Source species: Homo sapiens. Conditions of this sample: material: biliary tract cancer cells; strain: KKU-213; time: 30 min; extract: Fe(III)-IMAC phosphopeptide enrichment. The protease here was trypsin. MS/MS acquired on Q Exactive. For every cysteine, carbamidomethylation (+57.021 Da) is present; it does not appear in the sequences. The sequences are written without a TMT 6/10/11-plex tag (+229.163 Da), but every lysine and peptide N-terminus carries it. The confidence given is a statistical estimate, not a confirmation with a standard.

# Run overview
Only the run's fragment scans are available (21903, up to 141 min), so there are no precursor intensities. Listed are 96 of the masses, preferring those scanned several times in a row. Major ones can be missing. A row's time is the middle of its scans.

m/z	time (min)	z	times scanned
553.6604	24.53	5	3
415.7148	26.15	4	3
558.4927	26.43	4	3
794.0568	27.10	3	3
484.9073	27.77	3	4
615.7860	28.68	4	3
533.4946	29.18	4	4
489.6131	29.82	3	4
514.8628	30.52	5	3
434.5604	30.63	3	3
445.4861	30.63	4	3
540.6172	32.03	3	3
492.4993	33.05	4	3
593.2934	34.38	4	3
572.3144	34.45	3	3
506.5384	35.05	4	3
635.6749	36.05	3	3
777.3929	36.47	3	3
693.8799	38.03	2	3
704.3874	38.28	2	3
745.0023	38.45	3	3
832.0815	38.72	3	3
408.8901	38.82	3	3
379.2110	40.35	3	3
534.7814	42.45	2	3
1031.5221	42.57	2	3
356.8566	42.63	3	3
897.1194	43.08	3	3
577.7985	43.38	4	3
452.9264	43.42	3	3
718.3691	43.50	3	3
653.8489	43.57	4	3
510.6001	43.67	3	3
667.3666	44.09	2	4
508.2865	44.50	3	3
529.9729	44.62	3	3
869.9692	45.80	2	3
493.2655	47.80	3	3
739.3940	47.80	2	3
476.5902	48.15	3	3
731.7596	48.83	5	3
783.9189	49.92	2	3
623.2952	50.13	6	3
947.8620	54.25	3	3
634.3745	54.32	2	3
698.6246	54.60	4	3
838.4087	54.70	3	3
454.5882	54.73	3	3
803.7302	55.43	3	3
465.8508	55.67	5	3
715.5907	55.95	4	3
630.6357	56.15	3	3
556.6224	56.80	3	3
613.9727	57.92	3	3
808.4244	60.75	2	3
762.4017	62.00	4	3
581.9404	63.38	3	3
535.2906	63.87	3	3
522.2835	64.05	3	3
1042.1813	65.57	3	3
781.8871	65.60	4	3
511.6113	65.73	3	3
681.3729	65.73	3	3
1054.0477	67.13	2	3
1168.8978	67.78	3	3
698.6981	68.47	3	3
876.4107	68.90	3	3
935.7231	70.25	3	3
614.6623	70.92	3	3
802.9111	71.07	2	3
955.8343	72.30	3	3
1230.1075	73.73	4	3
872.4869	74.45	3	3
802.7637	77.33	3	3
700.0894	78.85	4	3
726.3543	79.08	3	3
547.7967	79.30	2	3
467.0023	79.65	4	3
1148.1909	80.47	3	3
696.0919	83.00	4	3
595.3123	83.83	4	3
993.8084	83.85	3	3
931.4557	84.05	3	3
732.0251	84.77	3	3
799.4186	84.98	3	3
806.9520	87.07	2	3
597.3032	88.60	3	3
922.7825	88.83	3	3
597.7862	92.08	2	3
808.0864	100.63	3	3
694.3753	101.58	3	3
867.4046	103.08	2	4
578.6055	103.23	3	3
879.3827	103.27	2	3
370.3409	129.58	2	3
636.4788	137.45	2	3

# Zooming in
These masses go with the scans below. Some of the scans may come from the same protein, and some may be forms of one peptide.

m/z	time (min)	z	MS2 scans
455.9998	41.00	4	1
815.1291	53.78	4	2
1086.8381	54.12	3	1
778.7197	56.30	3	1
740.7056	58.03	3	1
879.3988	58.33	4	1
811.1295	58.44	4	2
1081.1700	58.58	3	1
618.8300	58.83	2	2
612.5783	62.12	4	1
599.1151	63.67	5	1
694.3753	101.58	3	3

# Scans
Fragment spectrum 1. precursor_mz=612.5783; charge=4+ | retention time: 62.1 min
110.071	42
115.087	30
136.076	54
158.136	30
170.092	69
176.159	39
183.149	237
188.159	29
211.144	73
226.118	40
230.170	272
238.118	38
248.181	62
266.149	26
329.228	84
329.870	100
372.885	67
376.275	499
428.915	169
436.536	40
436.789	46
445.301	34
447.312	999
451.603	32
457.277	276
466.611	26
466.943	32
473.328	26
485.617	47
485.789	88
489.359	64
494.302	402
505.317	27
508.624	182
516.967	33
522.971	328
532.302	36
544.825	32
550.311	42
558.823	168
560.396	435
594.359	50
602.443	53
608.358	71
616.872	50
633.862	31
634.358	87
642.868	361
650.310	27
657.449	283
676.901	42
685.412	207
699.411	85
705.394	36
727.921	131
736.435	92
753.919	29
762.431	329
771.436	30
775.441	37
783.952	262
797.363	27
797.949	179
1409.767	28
Fragment ions:
- y1, 376.275
- y2, 447.312
- y3, 560.396
- y4, 657.449
- y4^2, 329.228
- b3^2, 436.789
- b4^2, 494.302
- b4^3, 329.870
- b5^2, 558.823
- b5^3, 372.885
- b6^2, 608.358
- b4-NH3^2, 485.789
- b5-NH3^2, 550.311
- b7-H3PO4^2, 642.868
- b8-H3PO4^2, 699.411
- b9-H3PO4^2, 727.921
- internal PL-CO, 183.149
- internal PL, 211.144
- cleaved tag, 230.170
Leading candidate: RKEDEVS[Phospho]IGS[Phospho]APLAK
Estimated probability: 0.99

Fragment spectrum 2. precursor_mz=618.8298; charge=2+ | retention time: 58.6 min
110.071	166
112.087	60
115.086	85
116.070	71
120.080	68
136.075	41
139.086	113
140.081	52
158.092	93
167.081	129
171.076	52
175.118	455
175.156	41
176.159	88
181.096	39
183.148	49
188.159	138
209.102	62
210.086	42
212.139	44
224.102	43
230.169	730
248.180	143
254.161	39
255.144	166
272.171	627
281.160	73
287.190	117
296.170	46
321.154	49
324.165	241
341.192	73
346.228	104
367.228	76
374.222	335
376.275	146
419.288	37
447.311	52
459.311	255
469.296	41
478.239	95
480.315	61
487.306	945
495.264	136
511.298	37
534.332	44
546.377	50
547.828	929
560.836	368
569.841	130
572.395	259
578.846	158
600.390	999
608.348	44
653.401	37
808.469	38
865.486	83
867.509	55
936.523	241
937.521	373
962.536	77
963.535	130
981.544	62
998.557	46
Fragment ions:
- y1, 175.118
- y2, 272.171
- b1, 287.190
- b2, 374.222
- b3, 487.306
- b4, 600.390
- y1-NH3, 158.092
- y2-H2O, 254.161
- y2-NH3, 255.144
- y3-H3PO4, 341.192
- b3-H2O, 469.296
- b7-H3PO4, 867.509
- a2, 346.228
- a3, 459.311
- a4, 572.395
- parent-H3PO4^2, 569.841
- imm(R-NH3), 112.087
- cleaved tag, 230.169
Leading candidate: GSLLPTS[Phospho]PR
Estimated probability: 0.95

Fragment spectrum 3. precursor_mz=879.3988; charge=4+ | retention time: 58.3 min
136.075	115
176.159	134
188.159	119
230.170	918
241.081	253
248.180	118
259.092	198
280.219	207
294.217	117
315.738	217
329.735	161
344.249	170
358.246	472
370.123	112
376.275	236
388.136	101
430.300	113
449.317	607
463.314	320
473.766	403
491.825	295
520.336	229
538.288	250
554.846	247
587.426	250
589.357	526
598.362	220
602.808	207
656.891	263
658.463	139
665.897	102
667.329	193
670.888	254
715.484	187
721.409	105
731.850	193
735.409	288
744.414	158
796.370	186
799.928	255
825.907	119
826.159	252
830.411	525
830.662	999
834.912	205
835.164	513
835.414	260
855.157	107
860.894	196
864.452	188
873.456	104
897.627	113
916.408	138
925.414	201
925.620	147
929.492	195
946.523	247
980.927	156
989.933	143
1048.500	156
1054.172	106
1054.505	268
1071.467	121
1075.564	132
Fragment ions:
- y1, 376.275
- y8, 946.523
- y8^2, 473.766
- y9, 1075.564
- y9^2, 538.288
- y10^2, 602.808
- y11^2, 667.329
- y12^2, 731.850
- y13^2, 796.370
- y14^2, 860.894
- y15^2, 925.414
- y16^2, 989.933
- y17^2, 1071.467
- b1, 587.426
- b1^2, 294.217
- b2, 658.463
- b2^2, 329.735
- b3, 715.484
- b3^2, 358.246
- b5, 925.620
- b5^2, 463.314
- b6^2, 491.825
- b7^2, 520.336
- y8-NH3, 929.492
- y15-H2O^2, 916.408
- y16-H2O^2, 980.927
- b8-H3PO4^2, 554.846
- a5, 897.627
- internal EEE-H2O, 370.123
- internal EEE, 388.136
- imm(Y), 136.075
- cleaved tag, 230.170
Leading candidate: KAGPLGGS[Phospho]S[Phospho]YEEEEEEEEGGGGGERK
Estimated probability: 0.65
Runners-up: KAGPLGGS[Phospho]SY[Phospho]EEEEEEEEGGGGGERK (confidence 0.25); KAGPLGGSS[Phospho]Y[Phospho]EEEEEEEEGGGGGERK (confidence 0.05)
These differ only in where the modification sits.

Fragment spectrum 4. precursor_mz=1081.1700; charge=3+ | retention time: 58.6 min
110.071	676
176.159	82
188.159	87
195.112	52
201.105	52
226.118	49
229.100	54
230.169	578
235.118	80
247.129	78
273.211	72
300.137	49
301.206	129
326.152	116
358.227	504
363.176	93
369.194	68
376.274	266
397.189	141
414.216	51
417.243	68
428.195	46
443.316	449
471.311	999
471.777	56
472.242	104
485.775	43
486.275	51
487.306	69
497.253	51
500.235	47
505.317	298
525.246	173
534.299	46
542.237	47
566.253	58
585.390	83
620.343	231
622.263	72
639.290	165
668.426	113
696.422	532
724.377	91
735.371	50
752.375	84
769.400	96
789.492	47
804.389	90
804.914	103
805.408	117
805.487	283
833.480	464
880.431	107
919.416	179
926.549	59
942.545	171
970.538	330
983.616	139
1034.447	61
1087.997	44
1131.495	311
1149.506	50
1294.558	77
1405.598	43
Fragment ions:
- y1, 376.274
- y2, 505.317
- y3, 620.343
- y4, 735.371
- b1, 301.206
- b2, 358.227
- b3, 471.311
- b5, 696.422
- b6, 833.480
- b6^2, 417.243
- b7, 970.538
- b7^2, 485.775
- b8^2, 534.299
- b13^2, 804.914
- y2-H2O, 487.306
- y5-H3PO4, 804.389
- y6-H3PO4, 919.416
- y7-H3PO4, 1034.447
- y8-H3PO4, 1131.495
- y8-H3PO4^2, 566.253
- y9-H3PO4, 1294.558
- a1, 273.211
- a3, 443.316
- a5, 668.426
- a6, 805.487
- a7, 942.545
- internal PP, 195.112
- internal PM-CO, 201.105
- internal PQ, 226.118
- internal PM, 229.100
- internal HP, 235.118
- internal PMA, 300.137
- internal PPM, 326.152
- internal PQH, 363.176
- internal PPMA, 397.189
- internal PMAQ, 428.195
- internal PQHH, 500.235
- internal PPMAQ, 525.246
- internal PMAQN, 542.237
- internal PPMAQN, 639.290
- imm(H), 110.071
- cleaved tag, 230.169
- b7^2 iso1, 486.275
- b13^2 iso1, 805.408
Leading candidate: AGIPQHHPPMAQNLQYPDDS[Phospho]DDEK
Estimated probability: 0.99

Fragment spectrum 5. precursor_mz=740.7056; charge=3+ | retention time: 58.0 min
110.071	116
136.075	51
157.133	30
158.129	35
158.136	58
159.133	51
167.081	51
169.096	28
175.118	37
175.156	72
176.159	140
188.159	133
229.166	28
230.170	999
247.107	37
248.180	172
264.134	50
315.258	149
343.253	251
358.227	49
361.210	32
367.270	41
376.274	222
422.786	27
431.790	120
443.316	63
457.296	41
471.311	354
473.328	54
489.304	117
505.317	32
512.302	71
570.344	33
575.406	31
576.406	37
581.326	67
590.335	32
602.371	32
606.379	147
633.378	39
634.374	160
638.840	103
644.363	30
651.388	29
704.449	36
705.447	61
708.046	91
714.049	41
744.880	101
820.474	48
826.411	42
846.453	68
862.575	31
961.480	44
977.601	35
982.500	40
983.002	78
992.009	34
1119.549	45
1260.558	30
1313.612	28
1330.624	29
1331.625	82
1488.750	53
Fragment ions:
- y1, 376.274
- y2^2, 367.270
- y3, 862.575
- y3^2, 431.790
- y4, 977.601
- y4^2, 489.304
- b1, 343.253
- b2, 471.311
- b3, 634.374
- b5, 846.453
- b6, 961.480
- y3-H2O^2, 422.786
- y6-H3PO4^2, 581.326
- y7-H3PO4^2, 638.840
- y9-H3PO4, 1488.750
- y9-H3PO4^2, 744.880
- y10-H3PO4^2, 826.411
- b9-H3PO4, 1260.558
- a1, 315.258
- a2, 443.316
- a3, 606.379
- parent-H3PO4^3, 708.046
- imm(Y), 136.075
- cleaved tag, 230.170
Leading candidate: LQYPDDS[Phospho]DDEKK
Estimated probability: 0.99

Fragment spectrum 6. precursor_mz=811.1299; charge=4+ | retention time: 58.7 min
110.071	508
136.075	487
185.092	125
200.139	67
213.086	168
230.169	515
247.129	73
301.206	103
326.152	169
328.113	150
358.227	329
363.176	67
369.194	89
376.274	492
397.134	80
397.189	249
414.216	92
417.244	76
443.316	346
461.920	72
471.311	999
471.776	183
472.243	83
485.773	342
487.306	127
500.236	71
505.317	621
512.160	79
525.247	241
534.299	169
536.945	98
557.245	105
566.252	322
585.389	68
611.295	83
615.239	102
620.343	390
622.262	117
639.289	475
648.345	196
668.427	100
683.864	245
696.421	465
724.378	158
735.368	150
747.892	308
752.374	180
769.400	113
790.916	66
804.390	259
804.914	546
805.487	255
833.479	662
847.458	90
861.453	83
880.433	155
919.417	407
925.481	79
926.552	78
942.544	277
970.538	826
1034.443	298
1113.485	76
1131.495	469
The same neutral mass as scan 4, at another charge and at about the same time. Recurring here: scan 4's b7, b7^2, b8^2, b13^2, y1, y2, y3 and y4.
Fragment ions:
- y1, 376.274
- y2, 505.317
- y3, 620.343
- y4, 735.368
- y8^2, 615.239
- b1, 301.206
- b2, 358.227
- b3, 471.311
- b5, 696.421
- b6, 833.479
- b6^2, 417.244
- b7, 970.538
- b7^2, 485.773
- b8^2, 534.299
- b10^2, 648.345
- b11^2, 683.864
- b12^2, 747.892
- b13^2, 804.914
- b13^3, 536.945
- b14^2, 861.453
- b15^2, 925.481
- y2-H2O, 487.306
- y5-H3PO4, 804.390
- y6-H3PO4, 919.417
- y7-H3PO4, 1034.443
- y8-H3PO4, 1131.495
- y8-H3PO4^2, 566.252
- a3, 443.316
- a5, 668.427
- a6, 805.487
- a7, 942.544
- internal PD-CO, 185.092
- internal PD, 213.086
- internal PPM, 326.152
- internal PDD, 328.113
- internal PQH, 363.176
- internal PPMA, 397.189
- internal PQHH, 500.236
- internal PPMAQ, 525.247
- internal PPMAQN, 639.289
- imm(H), 110.071
- imm(Y), 136.075
- cleaved tag, 230.169
Leading candidate: AGIPQHHPPMAQNLQYPDDS[Phospho]DDEK
Estimated probability: 0.99

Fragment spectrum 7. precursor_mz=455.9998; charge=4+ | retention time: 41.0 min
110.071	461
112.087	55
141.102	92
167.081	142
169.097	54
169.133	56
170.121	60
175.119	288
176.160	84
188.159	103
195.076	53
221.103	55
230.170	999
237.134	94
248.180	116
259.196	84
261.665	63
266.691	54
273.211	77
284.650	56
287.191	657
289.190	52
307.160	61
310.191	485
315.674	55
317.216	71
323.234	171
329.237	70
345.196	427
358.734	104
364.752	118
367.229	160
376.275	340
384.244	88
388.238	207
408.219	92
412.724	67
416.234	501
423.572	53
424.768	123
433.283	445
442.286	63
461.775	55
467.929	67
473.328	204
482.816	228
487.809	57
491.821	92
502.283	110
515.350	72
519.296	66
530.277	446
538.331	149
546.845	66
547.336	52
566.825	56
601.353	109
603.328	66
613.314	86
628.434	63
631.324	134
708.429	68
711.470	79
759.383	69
Fragment ions:
- y1, 376.275
- y2^2, 266.691
- y3^2, 323.234
- b1, 345.196
- b2, 416.234
- b3, 530.277
- b4, 631.324
- b5, 759.383
- y2-NH3, 515.350
- y3-NH3, 628.434
- y4-H3PO4^2, 364.752
- y5-H3PO4^2, 433.283
- y6-H3PO4^2, 482.816
- y7-H3PO4^2, 546.845
- b4-H2O, 613.314
- a2, 388.238
- a3, 502.283
- a4, 603.328
- internal VH, 237.134
- imm(H), 110.071
- imm(R-NH3), 112.087
- cleaved tag, 230.170
Leading candidate: DANTQVHT[Phospho]LRK
Estimated probability: 0.99

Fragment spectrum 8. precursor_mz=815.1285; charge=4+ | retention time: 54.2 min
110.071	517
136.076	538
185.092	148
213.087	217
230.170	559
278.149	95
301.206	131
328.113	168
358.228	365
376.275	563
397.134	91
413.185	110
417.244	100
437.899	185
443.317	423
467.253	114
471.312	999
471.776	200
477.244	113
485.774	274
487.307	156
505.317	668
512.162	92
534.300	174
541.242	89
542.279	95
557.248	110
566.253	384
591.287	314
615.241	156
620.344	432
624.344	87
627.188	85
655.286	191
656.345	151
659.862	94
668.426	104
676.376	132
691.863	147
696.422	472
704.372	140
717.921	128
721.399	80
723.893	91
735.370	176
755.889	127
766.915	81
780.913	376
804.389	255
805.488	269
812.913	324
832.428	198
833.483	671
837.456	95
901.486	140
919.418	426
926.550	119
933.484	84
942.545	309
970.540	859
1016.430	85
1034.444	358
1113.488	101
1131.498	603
Relative to scan 6, the neutral mass is about 15.99 Da heavier. Recurring here: scan 6's b7, b7^2, b8^2, y1, y2, y3, y4 and y8^2. Shifted by that mass, divided by the ion's charge: that scan's b10^2 to 656.345, b11^2 to 691.863, b12^2 to 755.889, b13^2 to 812.913, b13^3 to 542.279.
Fragment ions:
- y1, 376.275
- y2, 505.317
- y3, 620.344
- y4, 735.370
- y8^2, 615.241
- b1, 301.206
- b2, 358.228
- b3, 471.312
- b5, 696.422
- b6, 833.483
- b6^2, 417.244
- b7, 970.540
- b7^2, 485.774
- b8^2, 534.300
- b10^2, 656.345
- b10^3, 437.899
- b11^2, 691.863
- b12^2, 755.889
- b13^2, 812.913
- b13^3, 542.279
- b15^2, 933.484
- y2-H2O, 487.307
- y5-H3PO4, 804.389
- y6-H3PO4, 919.418
- y7-H3PO4, 1034.444
- y8-H3PO4, 1131.498
- y8-H3PO4^2, 566.253
- a3, 443.317
- a5, 668.426
- a6, 805.488
- a7, 942.545
- internal PD-CO, 185.092
- internal PD, 213.087
- internal PDD, 328.113
- internal PPM[Oxidation]A, 413.185
- internal PPM[Oxidation]AQ, 541.242
- internal PPM[Oxidation]AQN, 655.286
- imm(H), 110.071
- imm(Y), 136.076
- cleaved tag, 230.170
Leading candidate: AGIPQHHPPM[Oxidation]AQNLQYPDDS[Phospho]DDEK
Estimated probability: 0.99

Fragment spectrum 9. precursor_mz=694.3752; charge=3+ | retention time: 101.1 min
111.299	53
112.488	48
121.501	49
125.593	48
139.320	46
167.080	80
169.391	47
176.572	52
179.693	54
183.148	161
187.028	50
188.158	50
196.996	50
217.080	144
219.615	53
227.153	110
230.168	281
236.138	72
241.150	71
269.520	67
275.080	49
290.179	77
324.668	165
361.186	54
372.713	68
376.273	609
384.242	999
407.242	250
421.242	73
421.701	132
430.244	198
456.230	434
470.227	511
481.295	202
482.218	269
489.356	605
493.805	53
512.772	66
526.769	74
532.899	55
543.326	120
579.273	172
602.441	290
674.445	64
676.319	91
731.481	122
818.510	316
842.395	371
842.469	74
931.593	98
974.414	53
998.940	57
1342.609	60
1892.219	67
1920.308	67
Fragment ions:
- y1, 376.273
- y2, 489.356
- y3, 602.441
- y4, 731.481
- y5, 818.510
- y6, 931.593
- b2, 482.218
- b3, 579.273
- b4, 676.319
- b2-H3PO4, 384.242
- b3-H3PO4, 481.295
- b6-H3PO4, 842.395
- internal SE, 217.080
- cleaved tag, 230.168
Leading candidate: AT[Phospho]PPPS[Phospho]PLLSELLK
Estimated probability: 0.99

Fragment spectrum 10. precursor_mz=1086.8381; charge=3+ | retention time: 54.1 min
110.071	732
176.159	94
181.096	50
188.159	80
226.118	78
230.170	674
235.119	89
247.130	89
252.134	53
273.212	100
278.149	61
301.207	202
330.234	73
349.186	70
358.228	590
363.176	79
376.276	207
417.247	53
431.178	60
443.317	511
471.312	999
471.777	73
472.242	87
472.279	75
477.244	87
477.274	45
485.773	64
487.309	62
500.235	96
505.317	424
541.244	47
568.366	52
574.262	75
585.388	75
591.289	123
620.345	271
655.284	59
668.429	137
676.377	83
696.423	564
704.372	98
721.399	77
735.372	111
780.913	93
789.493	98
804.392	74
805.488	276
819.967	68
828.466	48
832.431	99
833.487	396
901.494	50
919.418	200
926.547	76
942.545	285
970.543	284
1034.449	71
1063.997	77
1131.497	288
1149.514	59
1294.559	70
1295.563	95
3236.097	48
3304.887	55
Fragment ions:
- y1, 376.276
- y2, 505.317
- y3, 620.345
- y4, 735.372
- b1, 301.207
- b2, 358.228
- b3, 471.312
- b4, 568.366
- b5, 696.423
- b6, 833.487
- b6^2, 417.247
- b7, 970.543
- b7^2, 485.773
- y2-H2O, 487.309
- y5-H3PO4, 804.392
- y6-H3PO4, 919.418
- y7-H3PO4, 1034.449
- y8-H3PO4, 1131.497
- y9-H3PO4, 1294.559
- a1, 273.212
- a2, 330.234
- a3, 443.317
- a5, 668.429
- a6, 805.488
- a7, 942.545
- internal PQ, 226.118
- internal HP, 235.119
- internal PQH, 363.176
- internal PQHH, 500.235
- internal PPM[Oxidation]AQ, 541.244
- internal PPM[Oxidation]AQN, 655.284
- imm(H), 110.071
- cleaved tag, 230.170
- y9-H3PO4 iso1, 1295.563
Leading candidate: AGIPQHHPPM[Oxidation]AQNLQYPDDS[Phospho]DDEK as its M+1 isotope
Estimated probability: 0.99

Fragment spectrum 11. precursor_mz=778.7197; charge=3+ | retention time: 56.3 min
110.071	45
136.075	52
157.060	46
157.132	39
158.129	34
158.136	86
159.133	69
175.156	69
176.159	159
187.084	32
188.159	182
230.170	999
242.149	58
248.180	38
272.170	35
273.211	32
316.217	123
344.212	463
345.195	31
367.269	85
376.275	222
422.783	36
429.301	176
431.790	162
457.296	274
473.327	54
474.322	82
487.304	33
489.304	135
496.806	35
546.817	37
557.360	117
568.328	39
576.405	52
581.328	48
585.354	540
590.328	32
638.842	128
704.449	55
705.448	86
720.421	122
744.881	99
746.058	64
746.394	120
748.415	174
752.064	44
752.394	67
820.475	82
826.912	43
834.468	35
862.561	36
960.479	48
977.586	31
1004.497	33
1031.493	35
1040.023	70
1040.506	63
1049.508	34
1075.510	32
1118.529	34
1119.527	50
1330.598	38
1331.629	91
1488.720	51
Relative to scan 5, this peptide measures about 114.04 Da heavier. Recurring here: scan 5's y1, y2^2, y3^2 and y4^2. Moved by the same mass: that scan's b1 to 457.296 (b2 here), b2 to 585.354 (b3 here), b3 to 748.415 (b4 here).
Fragment ions:
- y1, 376.275
- y2^2, 367.269
- y3^2, 431.790
- y4^2, 489.304
- y5^2, 546.817
- b1, 344.212
- b2, 457.296
- b3, 585.354
- b4, 748.415
- y3-H2O^2, 422.783
- y6-H3PO4^2, 581.328
- y7-H3PO4^2, 638.842
- y9-H3PO4^2, 744.881
- b3-NH3, 568.328
- a1, 316.217
- a2, 429.301
- a3, 557.360
- a4, 720.421
- parent-H3PO4^3, 746.058
- internal LQ, 242.149
- internal EK, 487.304
- imm(Y), 136.075
- cleaved tag, 230.170
- parent-H3PO4^3 iso1, 746.394
Leading candidate: NLQYPDDS[Phospho]DDEKK
Estimated probability: 0.99

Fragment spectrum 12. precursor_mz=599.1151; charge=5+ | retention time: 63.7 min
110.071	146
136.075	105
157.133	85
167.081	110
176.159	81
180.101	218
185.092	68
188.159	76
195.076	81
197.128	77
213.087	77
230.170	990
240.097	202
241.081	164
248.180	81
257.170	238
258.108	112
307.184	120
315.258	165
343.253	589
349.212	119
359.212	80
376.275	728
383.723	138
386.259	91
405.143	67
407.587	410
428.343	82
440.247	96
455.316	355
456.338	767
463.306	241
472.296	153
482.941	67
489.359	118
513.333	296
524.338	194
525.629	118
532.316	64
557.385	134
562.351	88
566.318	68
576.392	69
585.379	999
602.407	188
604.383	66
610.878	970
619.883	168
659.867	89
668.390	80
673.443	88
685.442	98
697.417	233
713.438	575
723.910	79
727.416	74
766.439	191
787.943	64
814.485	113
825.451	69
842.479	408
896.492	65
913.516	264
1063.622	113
Fragment ions:
- y1, 376.275
- y2, 513.333
- y2^2, 257.170
- y4, 697.417
- y4^2, 349.212
- y7^2, 659.867
- y7^3, 440.247
- b1, 343.253
- b2, 456.338
- b3, 585.379
- b4, 713.438
- b5, 842.479
- b6, 913.516
- y5-H3PO4, 766.439
- y5-H3PO4^2, 383.723
- y6-H3PO4^2, 562.351
- y7-H3PO4^2, 610.878
- y8-H3PO4^2, 668.390
- b5-NH3, 825.451
- b6-NH3, 896.492
- a1, 315.258
- a2, 428.343
- a3, 557.385
- a4, 685.442
- a5, 814.485
- internal PS-H2O, 167.081
- internal PS, 185.092
- internal DP, 213.087
- internal EQ-H2O, 240.097
- internal EQ, 258.108
- internal M[Oxidation]EQ, 405.143
- internal PK, 455.316
- imm(H), 110.071
- cleaved tag, 230.170
Leading candidate: LLEQEALM[Oxidation]EQQDPKS[Phospho]PSHK
Estimated probability: 0.99

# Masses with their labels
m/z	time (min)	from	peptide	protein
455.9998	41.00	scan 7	DANTQVHT[Phospho]LRK	FMNL2
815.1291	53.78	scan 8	AGIPQHHPPM[Oxidation]AQNLQYPDDS[Phospho]DDEK	NECTIN1
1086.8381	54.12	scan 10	AGIPQHHPPM[Oxidation]AQNLQYPDDS[Phospho]DDEK as its M+1 isotope	NECTIN1
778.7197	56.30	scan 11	NLQYPDDS[Phospho]DDEKK	NECTIN1
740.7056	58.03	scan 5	LQYPDDS[Phospho]DDEKK	NECTIN1
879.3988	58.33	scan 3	KAGPLGGS[Phospho]S[Phospho]YEEEEEEEEGGGGGERK (site uncertain)	NECTIN1
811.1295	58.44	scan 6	AGIPQHHPPMAQNLQYPDDS[Phospho]DDEK	NECTIN1
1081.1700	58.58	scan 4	AGIPQHHPPMAQNLQYPDDS[Phospho]DDEK	NECTIN1
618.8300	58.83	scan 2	GSLLPTS[Phospho]PR	BRD8 (or a close relative)
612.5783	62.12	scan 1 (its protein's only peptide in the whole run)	RKEDEVS[Phospho]IGS[Phospho]APLAK	VPS13B (rests on one peptide)
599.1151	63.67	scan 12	LLEQEALM[Oxidation]EQQDPKS[Phospho]PSHK	FMNL2
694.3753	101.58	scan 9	AT[Phospho]PPPS[Phospho]PLLSELLK	BRD8 (or a close relative)

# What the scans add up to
- Scans 2 and 9: 2 peptides of Isoform 2 of Bromodomain-containing protein 8 (BRD8, Q9H0E9-2). These scans cover residues 263-276 and 278-286 of its 951 residues. Each could also come from a close relative.
- Scans 3, 4, 5, 6, 8, 10 and 11: 4 peptides of Nectin-1 (NECTIN1, Q15223). These scans cover residues 403-452 of its 517 residues.
- Scans 7 and 12: 2 peptides of Formin-like protein 2 (FMNL2, Q96PY5). These scans cover residues 443-453 and 1002-1020 of its 1086 residues.